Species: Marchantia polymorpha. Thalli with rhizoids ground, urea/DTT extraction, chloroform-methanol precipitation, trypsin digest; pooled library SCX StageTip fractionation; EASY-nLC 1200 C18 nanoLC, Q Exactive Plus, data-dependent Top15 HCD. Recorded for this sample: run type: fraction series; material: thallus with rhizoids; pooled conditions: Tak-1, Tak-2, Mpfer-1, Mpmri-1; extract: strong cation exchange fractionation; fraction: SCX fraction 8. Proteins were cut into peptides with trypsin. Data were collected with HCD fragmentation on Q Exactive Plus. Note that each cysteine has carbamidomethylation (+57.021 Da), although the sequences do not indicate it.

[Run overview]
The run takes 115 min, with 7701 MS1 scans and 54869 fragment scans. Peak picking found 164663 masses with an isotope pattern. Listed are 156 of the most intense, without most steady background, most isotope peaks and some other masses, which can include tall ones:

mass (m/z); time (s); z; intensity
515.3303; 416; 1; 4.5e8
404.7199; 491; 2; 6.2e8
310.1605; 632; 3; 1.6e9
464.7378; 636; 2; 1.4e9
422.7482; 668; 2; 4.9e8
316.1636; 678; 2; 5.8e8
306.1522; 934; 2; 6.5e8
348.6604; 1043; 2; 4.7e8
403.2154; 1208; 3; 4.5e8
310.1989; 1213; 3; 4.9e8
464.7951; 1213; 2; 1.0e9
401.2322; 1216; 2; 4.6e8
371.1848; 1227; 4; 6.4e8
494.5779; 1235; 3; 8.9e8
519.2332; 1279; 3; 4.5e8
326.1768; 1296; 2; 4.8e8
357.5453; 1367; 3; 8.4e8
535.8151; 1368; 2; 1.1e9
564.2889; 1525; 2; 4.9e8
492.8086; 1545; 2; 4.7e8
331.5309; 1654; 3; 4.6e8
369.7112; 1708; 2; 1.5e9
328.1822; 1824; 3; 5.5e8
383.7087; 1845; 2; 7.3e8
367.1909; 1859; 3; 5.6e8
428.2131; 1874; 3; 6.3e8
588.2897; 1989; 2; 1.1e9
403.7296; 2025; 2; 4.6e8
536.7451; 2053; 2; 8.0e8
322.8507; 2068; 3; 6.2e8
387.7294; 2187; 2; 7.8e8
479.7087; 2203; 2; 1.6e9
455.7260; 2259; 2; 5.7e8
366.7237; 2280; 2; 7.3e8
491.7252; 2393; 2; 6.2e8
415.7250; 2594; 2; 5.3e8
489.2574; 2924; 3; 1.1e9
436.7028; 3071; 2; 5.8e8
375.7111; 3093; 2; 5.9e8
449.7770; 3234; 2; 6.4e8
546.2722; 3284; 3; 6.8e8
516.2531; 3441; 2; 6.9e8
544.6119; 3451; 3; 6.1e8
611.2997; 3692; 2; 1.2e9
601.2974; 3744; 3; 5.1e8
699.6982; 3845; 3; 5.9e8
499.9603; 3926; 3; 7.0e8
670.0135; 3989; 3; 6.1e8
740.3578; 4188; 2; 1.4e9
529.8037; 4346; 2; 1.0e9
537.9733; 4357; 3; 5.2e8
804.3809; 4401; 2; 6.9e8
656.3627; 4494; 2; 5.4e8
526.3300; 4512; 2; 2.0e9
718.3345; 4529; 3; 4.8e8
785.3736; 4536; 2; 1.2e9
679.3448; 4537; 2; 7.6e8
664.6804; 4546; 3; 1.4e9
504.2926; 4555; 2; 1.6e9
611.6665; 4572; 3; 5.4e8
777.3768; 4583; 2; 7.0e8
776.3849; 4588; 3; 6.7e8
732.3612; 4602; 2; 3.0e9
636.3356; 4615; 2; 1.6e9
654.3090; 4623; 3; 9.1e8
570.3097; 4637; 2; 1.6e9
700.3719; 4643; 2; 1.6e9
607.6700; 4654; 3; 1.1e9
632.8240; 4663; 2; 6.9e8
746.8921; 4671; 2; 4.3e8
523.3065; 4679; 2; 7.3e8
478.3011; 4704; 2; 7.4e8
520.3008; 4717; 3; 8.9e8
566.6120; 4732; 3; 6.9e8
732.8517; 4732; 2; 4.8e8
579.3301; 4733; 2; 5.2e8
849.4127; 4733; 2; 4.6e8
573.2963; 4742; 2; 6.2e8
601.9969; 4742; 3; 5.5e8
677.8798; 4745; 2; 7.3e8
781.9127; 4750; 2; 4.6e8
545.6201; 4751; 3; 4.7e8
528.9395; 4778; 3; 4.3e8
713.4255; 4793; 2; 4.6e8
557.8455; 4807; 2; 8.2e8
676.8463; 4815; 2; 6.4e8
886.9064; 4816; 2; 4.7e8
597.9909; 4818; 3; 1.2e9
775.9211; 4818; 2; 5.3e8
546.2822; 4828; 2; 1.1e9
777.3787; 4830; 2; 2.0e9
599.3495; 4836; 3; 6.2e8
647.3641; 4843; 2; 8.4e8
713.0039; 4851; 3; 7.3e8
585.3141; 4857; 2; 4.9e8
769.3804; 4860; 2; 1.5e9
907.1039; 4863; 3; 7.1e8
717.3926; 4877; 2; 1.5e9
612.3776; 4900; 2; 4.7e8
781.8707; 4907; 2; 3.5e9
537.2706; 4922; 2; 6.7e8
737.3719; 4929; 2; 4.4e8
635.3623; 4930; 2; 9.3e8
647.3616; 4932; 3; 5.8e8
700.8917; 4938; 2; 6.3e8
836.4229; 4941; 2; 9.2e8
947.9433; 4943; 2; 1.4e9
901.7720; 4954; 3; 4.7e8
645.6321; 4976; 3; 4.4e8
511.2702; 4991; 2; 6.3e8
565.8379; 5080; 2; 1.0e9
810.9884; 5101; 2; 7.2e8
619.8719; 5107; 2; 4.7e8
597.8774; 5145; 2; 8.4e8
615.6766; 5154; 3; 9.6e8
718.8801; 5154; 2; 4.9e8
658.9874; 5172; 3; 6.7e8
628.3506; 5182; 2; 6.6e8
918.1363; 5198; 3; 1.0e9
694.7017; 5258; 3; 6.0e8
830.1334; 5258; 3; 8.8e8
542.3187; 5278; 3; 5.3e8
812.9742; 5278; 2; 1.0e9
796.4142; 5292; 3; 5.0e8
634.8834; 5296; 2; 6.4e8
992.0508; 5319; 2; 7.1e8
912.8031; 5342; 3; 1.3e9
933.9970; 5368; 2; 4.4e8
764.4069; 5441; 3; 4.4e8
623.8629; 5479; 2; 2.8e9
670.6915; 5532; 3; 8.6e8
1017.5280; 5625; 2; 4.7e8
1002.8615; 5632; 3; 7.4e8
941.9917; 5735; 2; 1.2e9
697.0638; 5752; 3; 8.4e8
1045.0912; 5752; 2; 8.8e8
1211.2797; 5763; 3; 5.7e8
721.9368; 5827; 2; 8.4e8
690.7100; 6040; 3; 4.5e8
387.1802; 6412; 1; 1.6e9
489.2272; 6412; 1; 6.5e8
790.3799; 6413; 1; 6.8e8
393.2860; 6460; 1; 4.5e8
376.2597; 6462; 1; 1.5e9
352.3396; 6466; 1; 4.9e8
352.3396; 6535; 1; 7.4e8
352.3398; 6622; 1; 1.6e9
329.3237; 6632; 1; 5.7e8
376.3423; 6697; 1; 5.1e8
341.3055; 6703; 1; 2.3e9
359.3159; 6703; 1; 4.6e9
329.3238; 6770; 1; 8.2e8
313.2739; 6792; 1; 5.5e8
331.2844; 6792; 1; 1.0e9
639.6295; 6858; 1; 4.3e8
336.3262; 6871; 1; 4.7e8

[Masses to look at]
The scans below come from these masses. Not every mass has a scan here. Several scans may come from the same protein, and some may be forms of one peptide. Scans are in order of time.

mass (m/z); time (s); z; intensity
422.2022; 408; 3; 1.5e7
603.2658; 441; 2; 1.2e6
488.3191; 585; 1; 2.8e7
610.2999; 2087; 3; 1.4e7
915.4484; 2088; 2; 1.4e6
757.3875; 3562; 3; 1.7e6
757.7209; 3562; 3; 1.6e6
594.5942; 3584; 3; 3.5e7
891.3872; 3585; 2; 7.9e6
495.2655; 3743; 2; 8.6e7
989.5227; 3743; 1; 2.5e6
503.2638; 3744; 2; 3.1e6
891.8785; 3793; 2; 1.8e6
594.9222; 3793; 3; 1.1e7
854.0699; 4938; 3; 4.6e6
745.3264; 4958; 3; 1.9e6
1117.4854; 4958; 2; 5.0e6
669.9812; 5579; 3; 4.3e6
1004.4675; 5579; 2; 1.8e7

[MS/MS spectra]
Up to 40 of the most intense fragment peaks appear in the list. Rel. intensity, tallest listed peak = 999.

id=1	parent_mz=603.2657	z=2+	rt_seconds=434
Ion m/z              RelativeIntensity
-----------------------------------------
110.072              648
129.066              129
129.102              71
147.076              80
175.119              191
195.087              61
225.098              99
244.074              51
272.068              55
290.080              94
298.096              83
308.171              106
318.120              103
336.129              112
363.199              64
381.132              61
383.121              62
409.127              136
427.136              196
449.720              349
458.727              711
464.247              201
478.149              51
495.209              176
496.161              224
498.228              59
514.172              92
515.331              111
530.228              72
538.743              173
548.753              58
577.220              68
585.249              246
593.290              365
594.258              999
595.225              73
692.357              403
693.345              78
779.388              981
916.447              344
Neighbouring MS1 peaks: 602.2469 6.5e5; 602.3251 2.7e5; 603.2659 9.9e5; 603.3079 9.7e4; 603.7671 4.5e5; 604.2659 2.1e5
Labelled peaks:
110.072 imm. H
175.119 y1
225.098 internal-HS
272.068 b2-H2O
290.080 b2
298.096 internal-CH
363.199 y3
409.127 b3-H2O
427.136 b3
449.720 y8-H2O(2+)
458.727 y8(2+)
464.247 y4
496.161 b4-H2O
514.172 b4
530.228 y9-NH3(2+)
538.743 y9(2+)
593.290 y5
594.258 parent-H2O(2+)
595.225 b5-H2O
692.357 y6
779.388 y7
916.447 y8
Candidate peptides:
1. ECHSVETSTR 0.99

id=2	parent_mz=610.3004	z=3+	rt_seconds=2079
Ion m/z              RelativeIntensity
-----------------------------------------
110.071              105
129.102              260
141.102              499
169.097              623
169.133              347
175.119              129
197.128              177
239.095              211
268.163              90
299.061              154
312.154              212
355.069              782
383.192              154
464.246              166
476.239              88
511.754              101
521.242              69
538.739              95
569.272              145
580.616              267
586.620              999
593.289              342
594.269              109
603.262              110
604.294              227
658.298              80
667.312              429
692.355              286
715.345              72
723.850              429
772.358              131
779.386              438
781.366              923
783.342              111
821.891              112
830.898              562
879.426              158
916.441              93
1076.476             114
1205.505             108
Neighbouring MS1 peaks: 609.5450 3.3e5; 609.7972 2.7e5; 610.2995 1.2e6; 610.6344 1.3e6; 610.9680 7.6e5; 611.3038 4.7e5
Relative to scan 1, this peptide measures about 623.36 Da heavier. Shared peaks include that scan's y1, y4, y5, y6, y7, y8 and y9(2+).
Labelled peaks:
110.071 imm. H
141.102 a2
169.097 b2
169.133 internal-PV-CO
175.119 y1
197.128 internal-PV
268.163 b3
312.154 internal-PVD
383.192 b4
464.246 y4
521.242 y13(3+)
538.739 y9(2+)
569.272 b10(2+)
586.620 y15(3+)
593.289 y5
603.262 y10(2+)
604.294 parent-H2O(3+)
658.298 y11-H2O(2+)
667.312 y11(2+)
692.355 y6
715.345 y12-NH3(2+)
723.850 y12(2+)
772.358 y13-H2O(2+)
779.386 y7
781.366 y13(2+)
821.891 y14-H2O(2+)
830.898 y14(2+)
879.426 y15(2+)
916.441 y8
1076.476 y9
Candidate peptides:
1. APVDIKECHSVETSTR 0.99

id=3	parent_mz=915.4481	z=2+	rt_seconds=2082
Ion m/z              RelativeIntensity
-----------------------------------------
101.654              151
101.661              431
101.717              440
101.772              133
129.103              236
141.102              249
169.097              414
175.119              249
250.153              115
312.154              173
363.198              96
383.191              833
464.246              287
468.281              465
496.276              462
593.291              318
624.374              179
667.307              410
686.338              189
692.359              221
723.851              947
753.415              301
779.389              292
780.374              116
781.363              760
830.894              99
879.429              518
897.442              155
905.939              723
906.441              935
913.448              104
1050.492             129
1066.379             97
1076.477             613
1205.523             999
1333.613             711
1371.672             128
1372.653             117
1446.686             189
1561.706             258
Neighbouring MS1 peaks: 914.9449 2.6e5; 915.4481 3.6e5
Labelled peaks:
141.102 a2
169.097 b2
175.119 y1
250.153 b3-H2O
312.154 internal-PVD
363.198 y3
383.191 b4
464.246 y4
468.281 a5
496.276 b5
593.291 y5
624.374 b6
667.307 y11(2+)
692.359 y6
723.851 y12(2+)
753.415 b7
779.389 y7
781.363 y13(2+)
830.894 y14(2+)
879.429 y15(2+)
905.939 parent-H2O(2+)
906.441 parent-NH3(2+)
913.448 b8
1050.492 b9
1076.477 y9
1205.523 y10
1333.613 y11
1446.686 y12
1561.706 y13
Candidate peptides:
1. APVDIKECHSVETSTR picked at isotope +1 0.99

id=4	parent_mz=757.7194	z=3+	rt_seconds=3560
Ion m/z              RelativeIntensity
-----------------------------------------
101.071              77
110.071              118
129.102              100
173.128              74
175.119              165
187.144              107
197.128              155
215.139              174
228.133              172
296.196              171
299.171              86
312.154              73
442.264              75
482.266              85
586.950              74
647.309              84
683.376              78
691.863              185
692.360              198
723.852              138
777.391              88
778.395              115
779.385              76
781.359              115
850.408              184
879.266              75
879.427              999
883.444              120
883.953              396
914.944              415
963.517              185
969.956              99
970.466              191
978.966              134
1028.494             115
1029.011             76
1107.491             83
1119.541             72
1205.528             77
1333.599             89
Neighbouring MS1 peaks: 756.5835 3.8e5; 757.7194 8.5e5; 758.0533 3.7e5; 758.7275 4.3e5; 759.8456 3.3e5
Labelled peaks:
101.071 imm. Q
110.071 imm. H
175.119 y1
187.144 a2
197.128 b2-H2O
215.139 b2
228.133 internal-VQ
296.196 b3-H2O
299.171 internal-VQA
312.154 internal-PVD
442.264 b4
692.360 y6
723.852 y12(2+)
779.385 y7
781.359 y13(2+)
879.427 y15(2+)
914.944 y16(2+)
969.956 y17-H2O(2+)
970.466 y17-NH3(2+)
978.966 y17(2+)
1028.494 y18(2+)
1205.528 y10
1333.599 y11
Candidate peptides:
1. LTVQAPVDIKECHSVETSTR picked at isotope +1 0.99

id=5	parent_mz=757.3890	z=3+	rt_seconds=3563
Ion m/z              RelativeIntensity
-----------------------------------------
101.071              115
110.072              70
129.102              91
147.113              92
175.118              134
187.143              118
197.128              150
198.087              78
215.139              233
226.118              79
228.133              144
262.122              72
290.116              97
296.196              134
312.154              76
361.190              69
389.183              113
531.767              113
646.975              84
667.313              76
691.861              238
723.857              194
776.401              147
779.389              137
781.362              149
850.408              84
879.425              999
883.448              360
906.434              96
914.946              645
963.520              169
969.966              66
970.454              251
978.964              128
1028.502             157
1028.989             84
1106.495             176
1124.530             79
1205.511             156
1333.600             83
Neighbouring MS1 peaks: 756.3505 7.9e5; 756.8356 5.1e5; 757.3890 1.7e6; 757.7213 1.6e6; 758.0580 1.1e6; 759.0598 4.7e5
Relative to scan 2, the neutral mass is about 441.27 Da heavier. Shared peaks include that scan's y1, y7, y11(2+), y12(2+), y13(2+) and y15(2+).
Labelled peaks:
101.071 imm. Q
110.072 imm. H
175.118 y1
187.143 a2
197.128 b2-H2O
215.139 b2
228.133 internal-VQ
296.196 b3-H2O
312.154 internal-PVD
667.313 y11(2+)
723.857 y12(2+)
779.389 y7
781.362 y13(2+)
879.425 y15(2+)
906.434 y16-NH3(2+)
914.946 y16(2+)
969.966 y17-H2O(2+)
970.454 y17-NH3(2+)
978.964 y17(2+)
1028.502 y18(2+)
1205.511 y10
1333.600 y11
Candidate peptides:
1. LTVQAPVDIKECHSVETSTR 0.99

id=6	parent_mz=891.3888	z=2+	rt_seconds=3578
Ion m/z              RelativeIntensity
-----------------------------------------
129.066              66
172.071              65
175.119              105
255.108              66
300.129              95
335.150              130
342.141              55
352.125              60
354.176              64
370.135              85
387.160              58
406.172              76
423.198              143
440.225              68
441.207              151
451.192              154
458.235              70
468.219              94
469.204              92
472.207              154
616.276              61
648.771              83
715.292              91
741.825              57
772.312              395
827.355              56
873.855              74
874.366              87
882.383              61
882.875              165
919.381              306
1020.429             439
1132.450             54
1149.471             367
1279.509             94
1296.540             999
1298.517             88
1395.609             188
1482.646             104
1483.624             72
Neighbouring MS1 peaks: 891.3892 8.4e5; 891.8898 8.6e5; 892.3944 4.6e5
Labelled peaks:
129.066 b2
172.071 internal-GN
175.119 y1
300.129 b4
335.150 y2
370.135 b5-NH3
387.160 b5
468.219 b6-H2O
469.204 b6-NH3
472.207 y3
616.276 b7-NH3
648.771 y10(2+)
715.292 y5
741.825 y12(2+)
772.312 y6
827.355 y14(2+)
882.383 parent-H2O(2+)
882.875 parent-NH3(2+)
919.381 y7
1020.429 y8
1132.450 y9-NH3
1149.471 y9
1279.509 y10-NH3
1296.540 y10
1395.609 y11
1482.646 y12
Candidate peptides:
1. GAGNSVFETFGNEHCR 0.99

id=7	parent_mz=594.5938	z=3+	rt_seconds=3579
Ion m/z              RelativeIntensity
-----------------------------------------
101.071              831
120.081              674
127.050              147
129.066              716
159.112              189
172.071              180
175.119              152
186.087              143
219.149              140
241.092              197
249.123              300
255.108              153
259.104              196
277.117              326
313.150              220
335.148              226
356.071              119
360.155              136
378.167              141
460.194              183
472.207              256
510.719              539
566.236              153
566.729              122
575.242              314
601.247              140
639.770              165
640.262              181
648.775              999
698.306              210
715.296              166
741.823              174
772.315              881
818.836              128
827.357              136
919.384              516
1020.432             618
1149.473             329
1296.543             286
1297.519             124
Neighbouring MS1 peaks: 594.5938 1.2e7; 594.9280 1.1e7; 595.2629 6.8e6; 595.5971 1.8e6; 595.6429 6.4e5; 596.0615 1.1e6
Same neutral mass as scan 6, at another charge and at about the same time. The peaks in common include scan 6's y6, y7, y8, y9, y10, y10(2+), y12(2+) and y14(2+).
Labelled peaks:
101.071 a2
120.081 imm. F
129.066 b2
172.071 internal-GN
175.119 y1
186.087 b3
241.092 internal-GNS-H2O
249.123 internal-TF
259.104 internal-GNS
277.117 internal-FE
335.148 y2
360.155 internal-FET-H2O
378.167 internal-FET
460.194 y7(2+)
472.207 y3
510.719 y8(2+)
566.236 y9-H2O(2+)
566.729 y9-NH3(2+)
575.242 y9(2+)
601.247 y4
639.770 y10-H2O(2+)
640.262 y10-NH3(2+)
648.775 y10(2+)
698.306 y11(2+)
715.296 y5
741.823 y12(2+)
772.315 y6
818.836 y14-NH3(2+)
827.357 y14(2+)
919.384 y7
1020.432 y8
1149.473 y9
1296.543 y10
Candidate peptides:
1. GAGNSVFETFGNEHCR 0.99

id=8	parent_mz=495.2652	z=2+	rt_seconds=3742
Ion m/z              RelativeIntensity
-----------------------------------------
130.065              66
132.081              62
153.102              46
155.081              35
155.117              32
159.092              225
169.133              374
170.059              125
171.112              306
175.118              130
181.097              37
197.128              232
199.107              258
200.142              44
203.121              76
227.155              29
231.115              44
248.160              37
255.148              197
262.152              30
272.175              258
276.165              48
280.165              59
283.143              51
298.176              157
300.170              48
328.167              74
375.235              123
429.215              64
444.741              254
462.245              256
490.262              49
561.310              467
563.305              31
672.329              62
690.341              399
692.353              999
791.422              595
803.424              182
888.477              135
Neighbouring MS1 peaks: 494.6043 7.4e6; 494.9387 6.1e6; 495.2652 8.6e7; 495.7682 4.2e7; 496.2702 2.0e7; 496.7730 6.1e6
Labelled peaks:
159.092 imm. W
169.133 internal-PV-CO
171.112 a2
175.118 y1
181.097 b2-H2O
197.128 internal-PV
199.107 b2
203.121 internal-VM-CO
231.115 internal-VM
276.165 y2
280.165 b3-H2O
298.176 b3
328.167 internal-PVM
429.215 b4
444.741 y7(2+)
462.245 y3
561.310 y4
692.353 y5
791.422 y6
888.477 y7
Candidate peptides:
1. TPVMVWTR 0.99
Likely co-fragmented peptide: WLEADLSR (2+, m/z 495.25): y2 262.152, b2 300.170, y3 375.235, y4 490.262, y6 690.341, y7 803.424

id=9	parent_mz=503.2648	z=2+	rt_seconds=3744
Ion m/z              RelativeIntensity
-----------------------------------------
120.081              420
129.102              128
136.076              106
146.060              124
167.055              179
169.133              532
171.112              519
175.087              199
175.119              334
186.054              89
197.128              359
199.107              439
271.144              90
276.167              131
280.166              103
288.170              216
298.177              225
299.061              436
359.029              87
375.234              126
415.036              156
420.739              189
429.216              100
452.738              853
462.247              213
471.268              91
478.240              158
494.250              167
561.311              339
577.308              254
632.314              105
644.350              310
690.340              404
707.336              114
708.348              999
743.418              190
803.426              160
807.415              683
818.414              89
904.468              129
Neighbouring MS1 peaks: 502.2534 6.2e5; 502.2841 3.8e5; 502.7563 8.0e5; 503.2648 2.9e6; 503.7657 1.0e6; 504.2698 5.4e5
Compared with scan 8, this peptide measures about 16.00 Da heavier. Shared peaks include that scan's b2, b3, y1, y2, y3 and y4. Moved by the same mass, divided by the ion's charge: that scan's y5 to 708.348, y6 to 807.415, y7 to 904.468, y7(2+) to 452.738.
Labelled peaks:
169.133 internal-PV-CO
171.112 a2
175.119 y1
197.128 internal-PV
199.107 b2
276.167 y2
280.166 b3-H2O
298.177 b3
420.739 y7-CH4SO(2+)
452.738 y7(2+)
462.247 y3
561.311 y4
644.350 y5-CH4SO
690.340 y5-H2O
708.348 y5
743.418 y6-CH4SO
807.415 y6
904.468 y7
Candidate peptides:
1. TPVM(ox)VWTR 0.95

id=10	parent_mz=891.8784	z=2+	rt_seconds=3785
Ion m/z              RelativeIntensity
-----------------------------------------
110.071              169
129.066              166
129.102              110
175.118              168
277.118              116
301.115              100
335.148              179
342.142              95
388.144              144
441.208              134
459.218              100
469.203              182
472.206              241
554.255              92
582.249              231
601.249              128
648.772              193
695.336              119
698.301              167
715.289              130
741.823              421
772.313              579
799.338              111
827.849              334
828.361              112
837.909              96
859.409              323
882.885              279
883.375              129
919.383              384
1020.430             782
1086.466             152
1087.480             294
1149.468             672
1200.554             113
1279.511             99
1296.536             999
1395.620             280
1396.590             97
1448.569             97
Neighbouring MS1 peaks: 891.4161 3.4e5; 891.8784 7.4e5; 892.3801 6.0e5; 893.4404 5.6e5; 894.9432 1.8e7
Against scan 6, the neutral mass is about 0.98 Da heavier. Recurring here: scan 6's y6, y7, y8, y9, y10, y10(2+), y11 and y12(2+). Shifted by that mass, divided by the ion's charge: scan 6's b4 to 301.115, b5 to 388.144, y14(2+) to 827.849.
Labelled peaks:
110.071 imm. H
129.066 b2
175.118 y1
277.118 internal-FE
301.115 b4
335.148 y2
388.144 b5
469.203 b6-H2O
472.206 y3
601.249 y4
648.772 y10(2+)
698.301 y11(2+)
715.289 y5
741.823 y12(2+)
772.313 y6
799.338 y13(2+)
827.849 y14(2+)
883.375 parent-NH3(2+)
919.383 y7
1020.430 y8
1149.468 y9
1279.511 y10-NH3
1296.536 y10
1395.620 y11
Candidate peptides:
1. GAGN(deam)SVFETFGNEHCR 0.99

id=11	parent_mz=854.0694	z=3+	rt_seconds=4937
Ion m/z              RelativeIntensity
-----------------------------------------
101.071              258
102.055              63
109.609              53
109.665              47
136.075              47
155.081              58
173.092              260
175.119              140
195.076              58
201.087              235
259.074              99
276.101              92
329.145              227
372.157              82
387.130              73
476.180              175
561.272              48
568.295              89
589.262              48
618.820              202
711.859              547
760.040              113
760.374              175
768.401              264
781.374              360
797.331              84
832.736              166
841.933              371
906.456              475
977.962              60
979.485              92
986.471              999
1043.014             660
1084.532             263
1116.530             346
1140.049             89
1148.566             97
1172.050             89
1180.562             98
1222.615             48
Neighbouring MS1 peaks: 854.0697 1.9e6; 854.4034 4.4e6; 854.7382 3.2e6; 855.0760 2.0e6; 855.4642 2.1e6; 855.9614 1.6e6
Labelled peaks:
101.071 imm. Q
102.055 imm. E
136.075 imm. Y
173.092 a2
175.119 y1
201.087 b2
276.101 internal-QM(ox)
329.145 b3
476.180 b4
561.272 a5
568.295 y9(2+)
589.262 b5
618.820 y10(2+)
711.859 y11(2+)
832.736 parent-CH4SO(3+)
841.933 y13(2+)
906.456 y14(2+)
977.962 y15-NH3(2+)
979.485 y8
986.471 y15(2+)
1043.014 y16(2+)
1084.532 y17-CH4SO(2+)
1116.530 y17(2+)
1148.566 y18-CH4SO(2+)
1172.050 y18-NH3(2+)
1180.562 y18(2+)
Candidate peptides:
1. AEQM(ox)LCEFIWTRPNSETIYR 0.99

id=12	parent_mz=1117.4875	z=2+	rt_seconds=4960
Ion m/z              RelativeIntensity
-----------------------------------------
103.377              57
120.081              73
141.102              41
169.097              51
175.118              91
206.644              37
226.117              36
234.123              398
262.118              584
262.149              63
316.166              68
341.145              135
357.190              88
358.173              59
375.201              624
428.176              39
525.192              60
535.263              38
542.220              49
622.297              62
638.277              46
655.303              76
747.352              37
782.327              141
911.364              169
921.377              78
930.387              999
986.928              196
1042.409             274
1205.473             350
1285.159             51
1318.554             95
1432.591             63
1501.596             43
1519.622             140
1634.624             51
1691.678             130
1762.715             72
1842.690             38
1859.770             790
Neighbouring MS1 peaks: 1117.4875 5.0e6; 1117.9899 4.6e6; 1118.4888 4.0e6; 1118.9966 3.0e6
Labelled peaks:
120.081 imm. F
141.102 internal-PA-CO
169.097 internal-PA
175.118 y1
226.117 internal-PAG
234.123 a2
262.118 b2
262.149 y2
341.145 internal-PAGD
357.190 b3-H2O
358.173 b3-NH3
375.201 b3
428.176 internal-PAGDS
535.263 y4
542.220 internal-PAGDSN
622.297 y5
782.327 y6
911.364 y7
921.377 y16-H2O(2+)
930.387 y16(2+)
986.928 y17(2+)
1042.409 y8
1205.473 y9
1318.554 y10
1432.591 y11
1519.622 y12
1691.678 y14
1762.715 y15
Candidate peptides:
1. NFLPAGDSNLYMECSCLSR 0.99

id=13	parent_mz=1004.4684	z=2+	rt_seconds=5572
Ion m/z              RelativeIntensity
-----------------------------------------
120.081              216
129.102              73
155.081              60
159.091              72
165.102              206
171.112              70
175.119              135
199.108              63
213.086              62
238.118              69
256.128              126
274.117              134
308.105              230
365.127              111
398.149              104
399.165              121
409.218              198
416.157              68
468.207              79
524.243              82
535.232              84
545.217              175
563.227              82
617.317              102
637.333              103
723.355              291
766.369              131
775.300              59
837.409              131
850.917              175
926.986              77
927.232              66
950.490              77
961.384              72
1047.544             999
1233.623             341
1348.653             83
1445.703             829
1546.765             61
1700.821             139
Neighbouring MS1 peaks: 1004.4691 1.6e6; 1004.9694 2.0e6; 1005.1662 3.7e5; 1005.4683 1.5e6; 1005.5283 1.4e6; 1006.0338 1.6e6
Labelled peaks:
120.081 imm. F
155.081 internal-GP
159.091 imm. W
171.112 internal-PT-CO
175.119 y1
199.108 internal-PT
213.086 internal-PD
238.118 internal-GPT-H2O
256.128 internal-GPT
308.105 b2
365.127 b3
399.165 internal-PDW
409.218 y3
416.157 internal-CGPT
524.243 y4
535.232 a5
545.217 b5-H2O
563.227 b5
617.317 y10(2+)
637.333 y5
723.355 y12(2+)
766.369 y6
775.300 b7
837.409 y7
850.917 y15(2+)
950.490 y8
961.384 b8
1047.544 y9
1233.623 y10
1348.653 y11
1445.703 y12
1700.821 y15
Candidate peptides:
1. FCGPTPDWPLAELDAYR 0.99

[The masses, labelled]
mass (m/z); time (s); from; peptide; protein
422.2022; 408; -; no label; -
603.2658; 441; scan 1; ECHSVETSTR; Uncharacterized protein (A0AAF6B0G0)
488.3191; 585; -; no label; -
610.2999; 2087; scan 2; APVDIKECHSVETSTR; Uncharacterized protein (A0AAF6B0G0)
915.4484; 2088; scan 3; APVDIKECHSVETSTR picked at isotope +1; Uncharacterized protein (A0AAF6B0G0)
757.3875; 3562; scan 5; LTVQAPVDIKECHSVETSTR; Uncharacterized protein (A0AAF6B0G0)
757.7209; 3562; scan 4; LTVQAPVDIKECHSVETSTR picked at isotope +1; Uncharacterized protein (A0AAF6B0G0)
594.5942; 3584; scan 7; GAGNSVFETFGNEHCR; Uncharacterized protein (A0AAF6B0G0)
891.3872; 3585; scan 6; GAGNSVFETFGNEHCR; Uncharacterized protein (A0AAF6B0G0)
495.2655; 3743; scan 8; TPVMVWTR; Uncharacterized protein (A0AAF6B0G0)
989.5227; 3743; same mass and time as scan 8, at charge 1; TPVMVWTR; Uncharacterized protein (A0AAF6B0G0)
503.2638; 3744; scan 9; TPVM(ox)VWTR; Uncharacterized protein (A0AAF6B0G0)
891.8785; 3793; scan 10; GAGN(deam)SVFETFGNEHCR; Uncharacterized protein (A0AAF6B0G0)
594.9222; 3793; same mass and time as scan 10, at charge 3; GAGN(deam)SVFETFGNEHCR; Uncharacterized protein (A0AAF6B0G0)
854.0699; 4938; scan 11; AEQM(ox)LCEFIWTRPNSETIYR; Uncharacterized protein (A0AAF6B0G0)
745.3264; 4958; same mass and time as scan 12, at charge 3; NFLPAGDSNLYMECSCLSR; Uncharacterized protein (A0AAF6B0G0)
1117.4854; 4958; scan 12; NFLPAGDSNLYMECSCLSR; Uncharacterized protein (A0AAF6B0G0)
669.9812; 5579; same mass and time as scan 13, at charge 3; FCGPTPDWPLAELDAYR; Uncharacterized protein (A0AAF6B0G0)
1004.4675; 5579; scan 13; FCGPTPDWPLAELDAYR; Uncharacterized protein (A0AAF6B0G0)

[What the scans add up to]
- Scans 1, 2, 3, 4, 5, 6, 7, 8, 9, 10, 11, 12 and 13: 8 peptides of Uncharacterized protein (Mp_3g13580, A0AAF6B0G0). These scans cover residues 45-63, 67-131 and 176-191 of its 197 residues.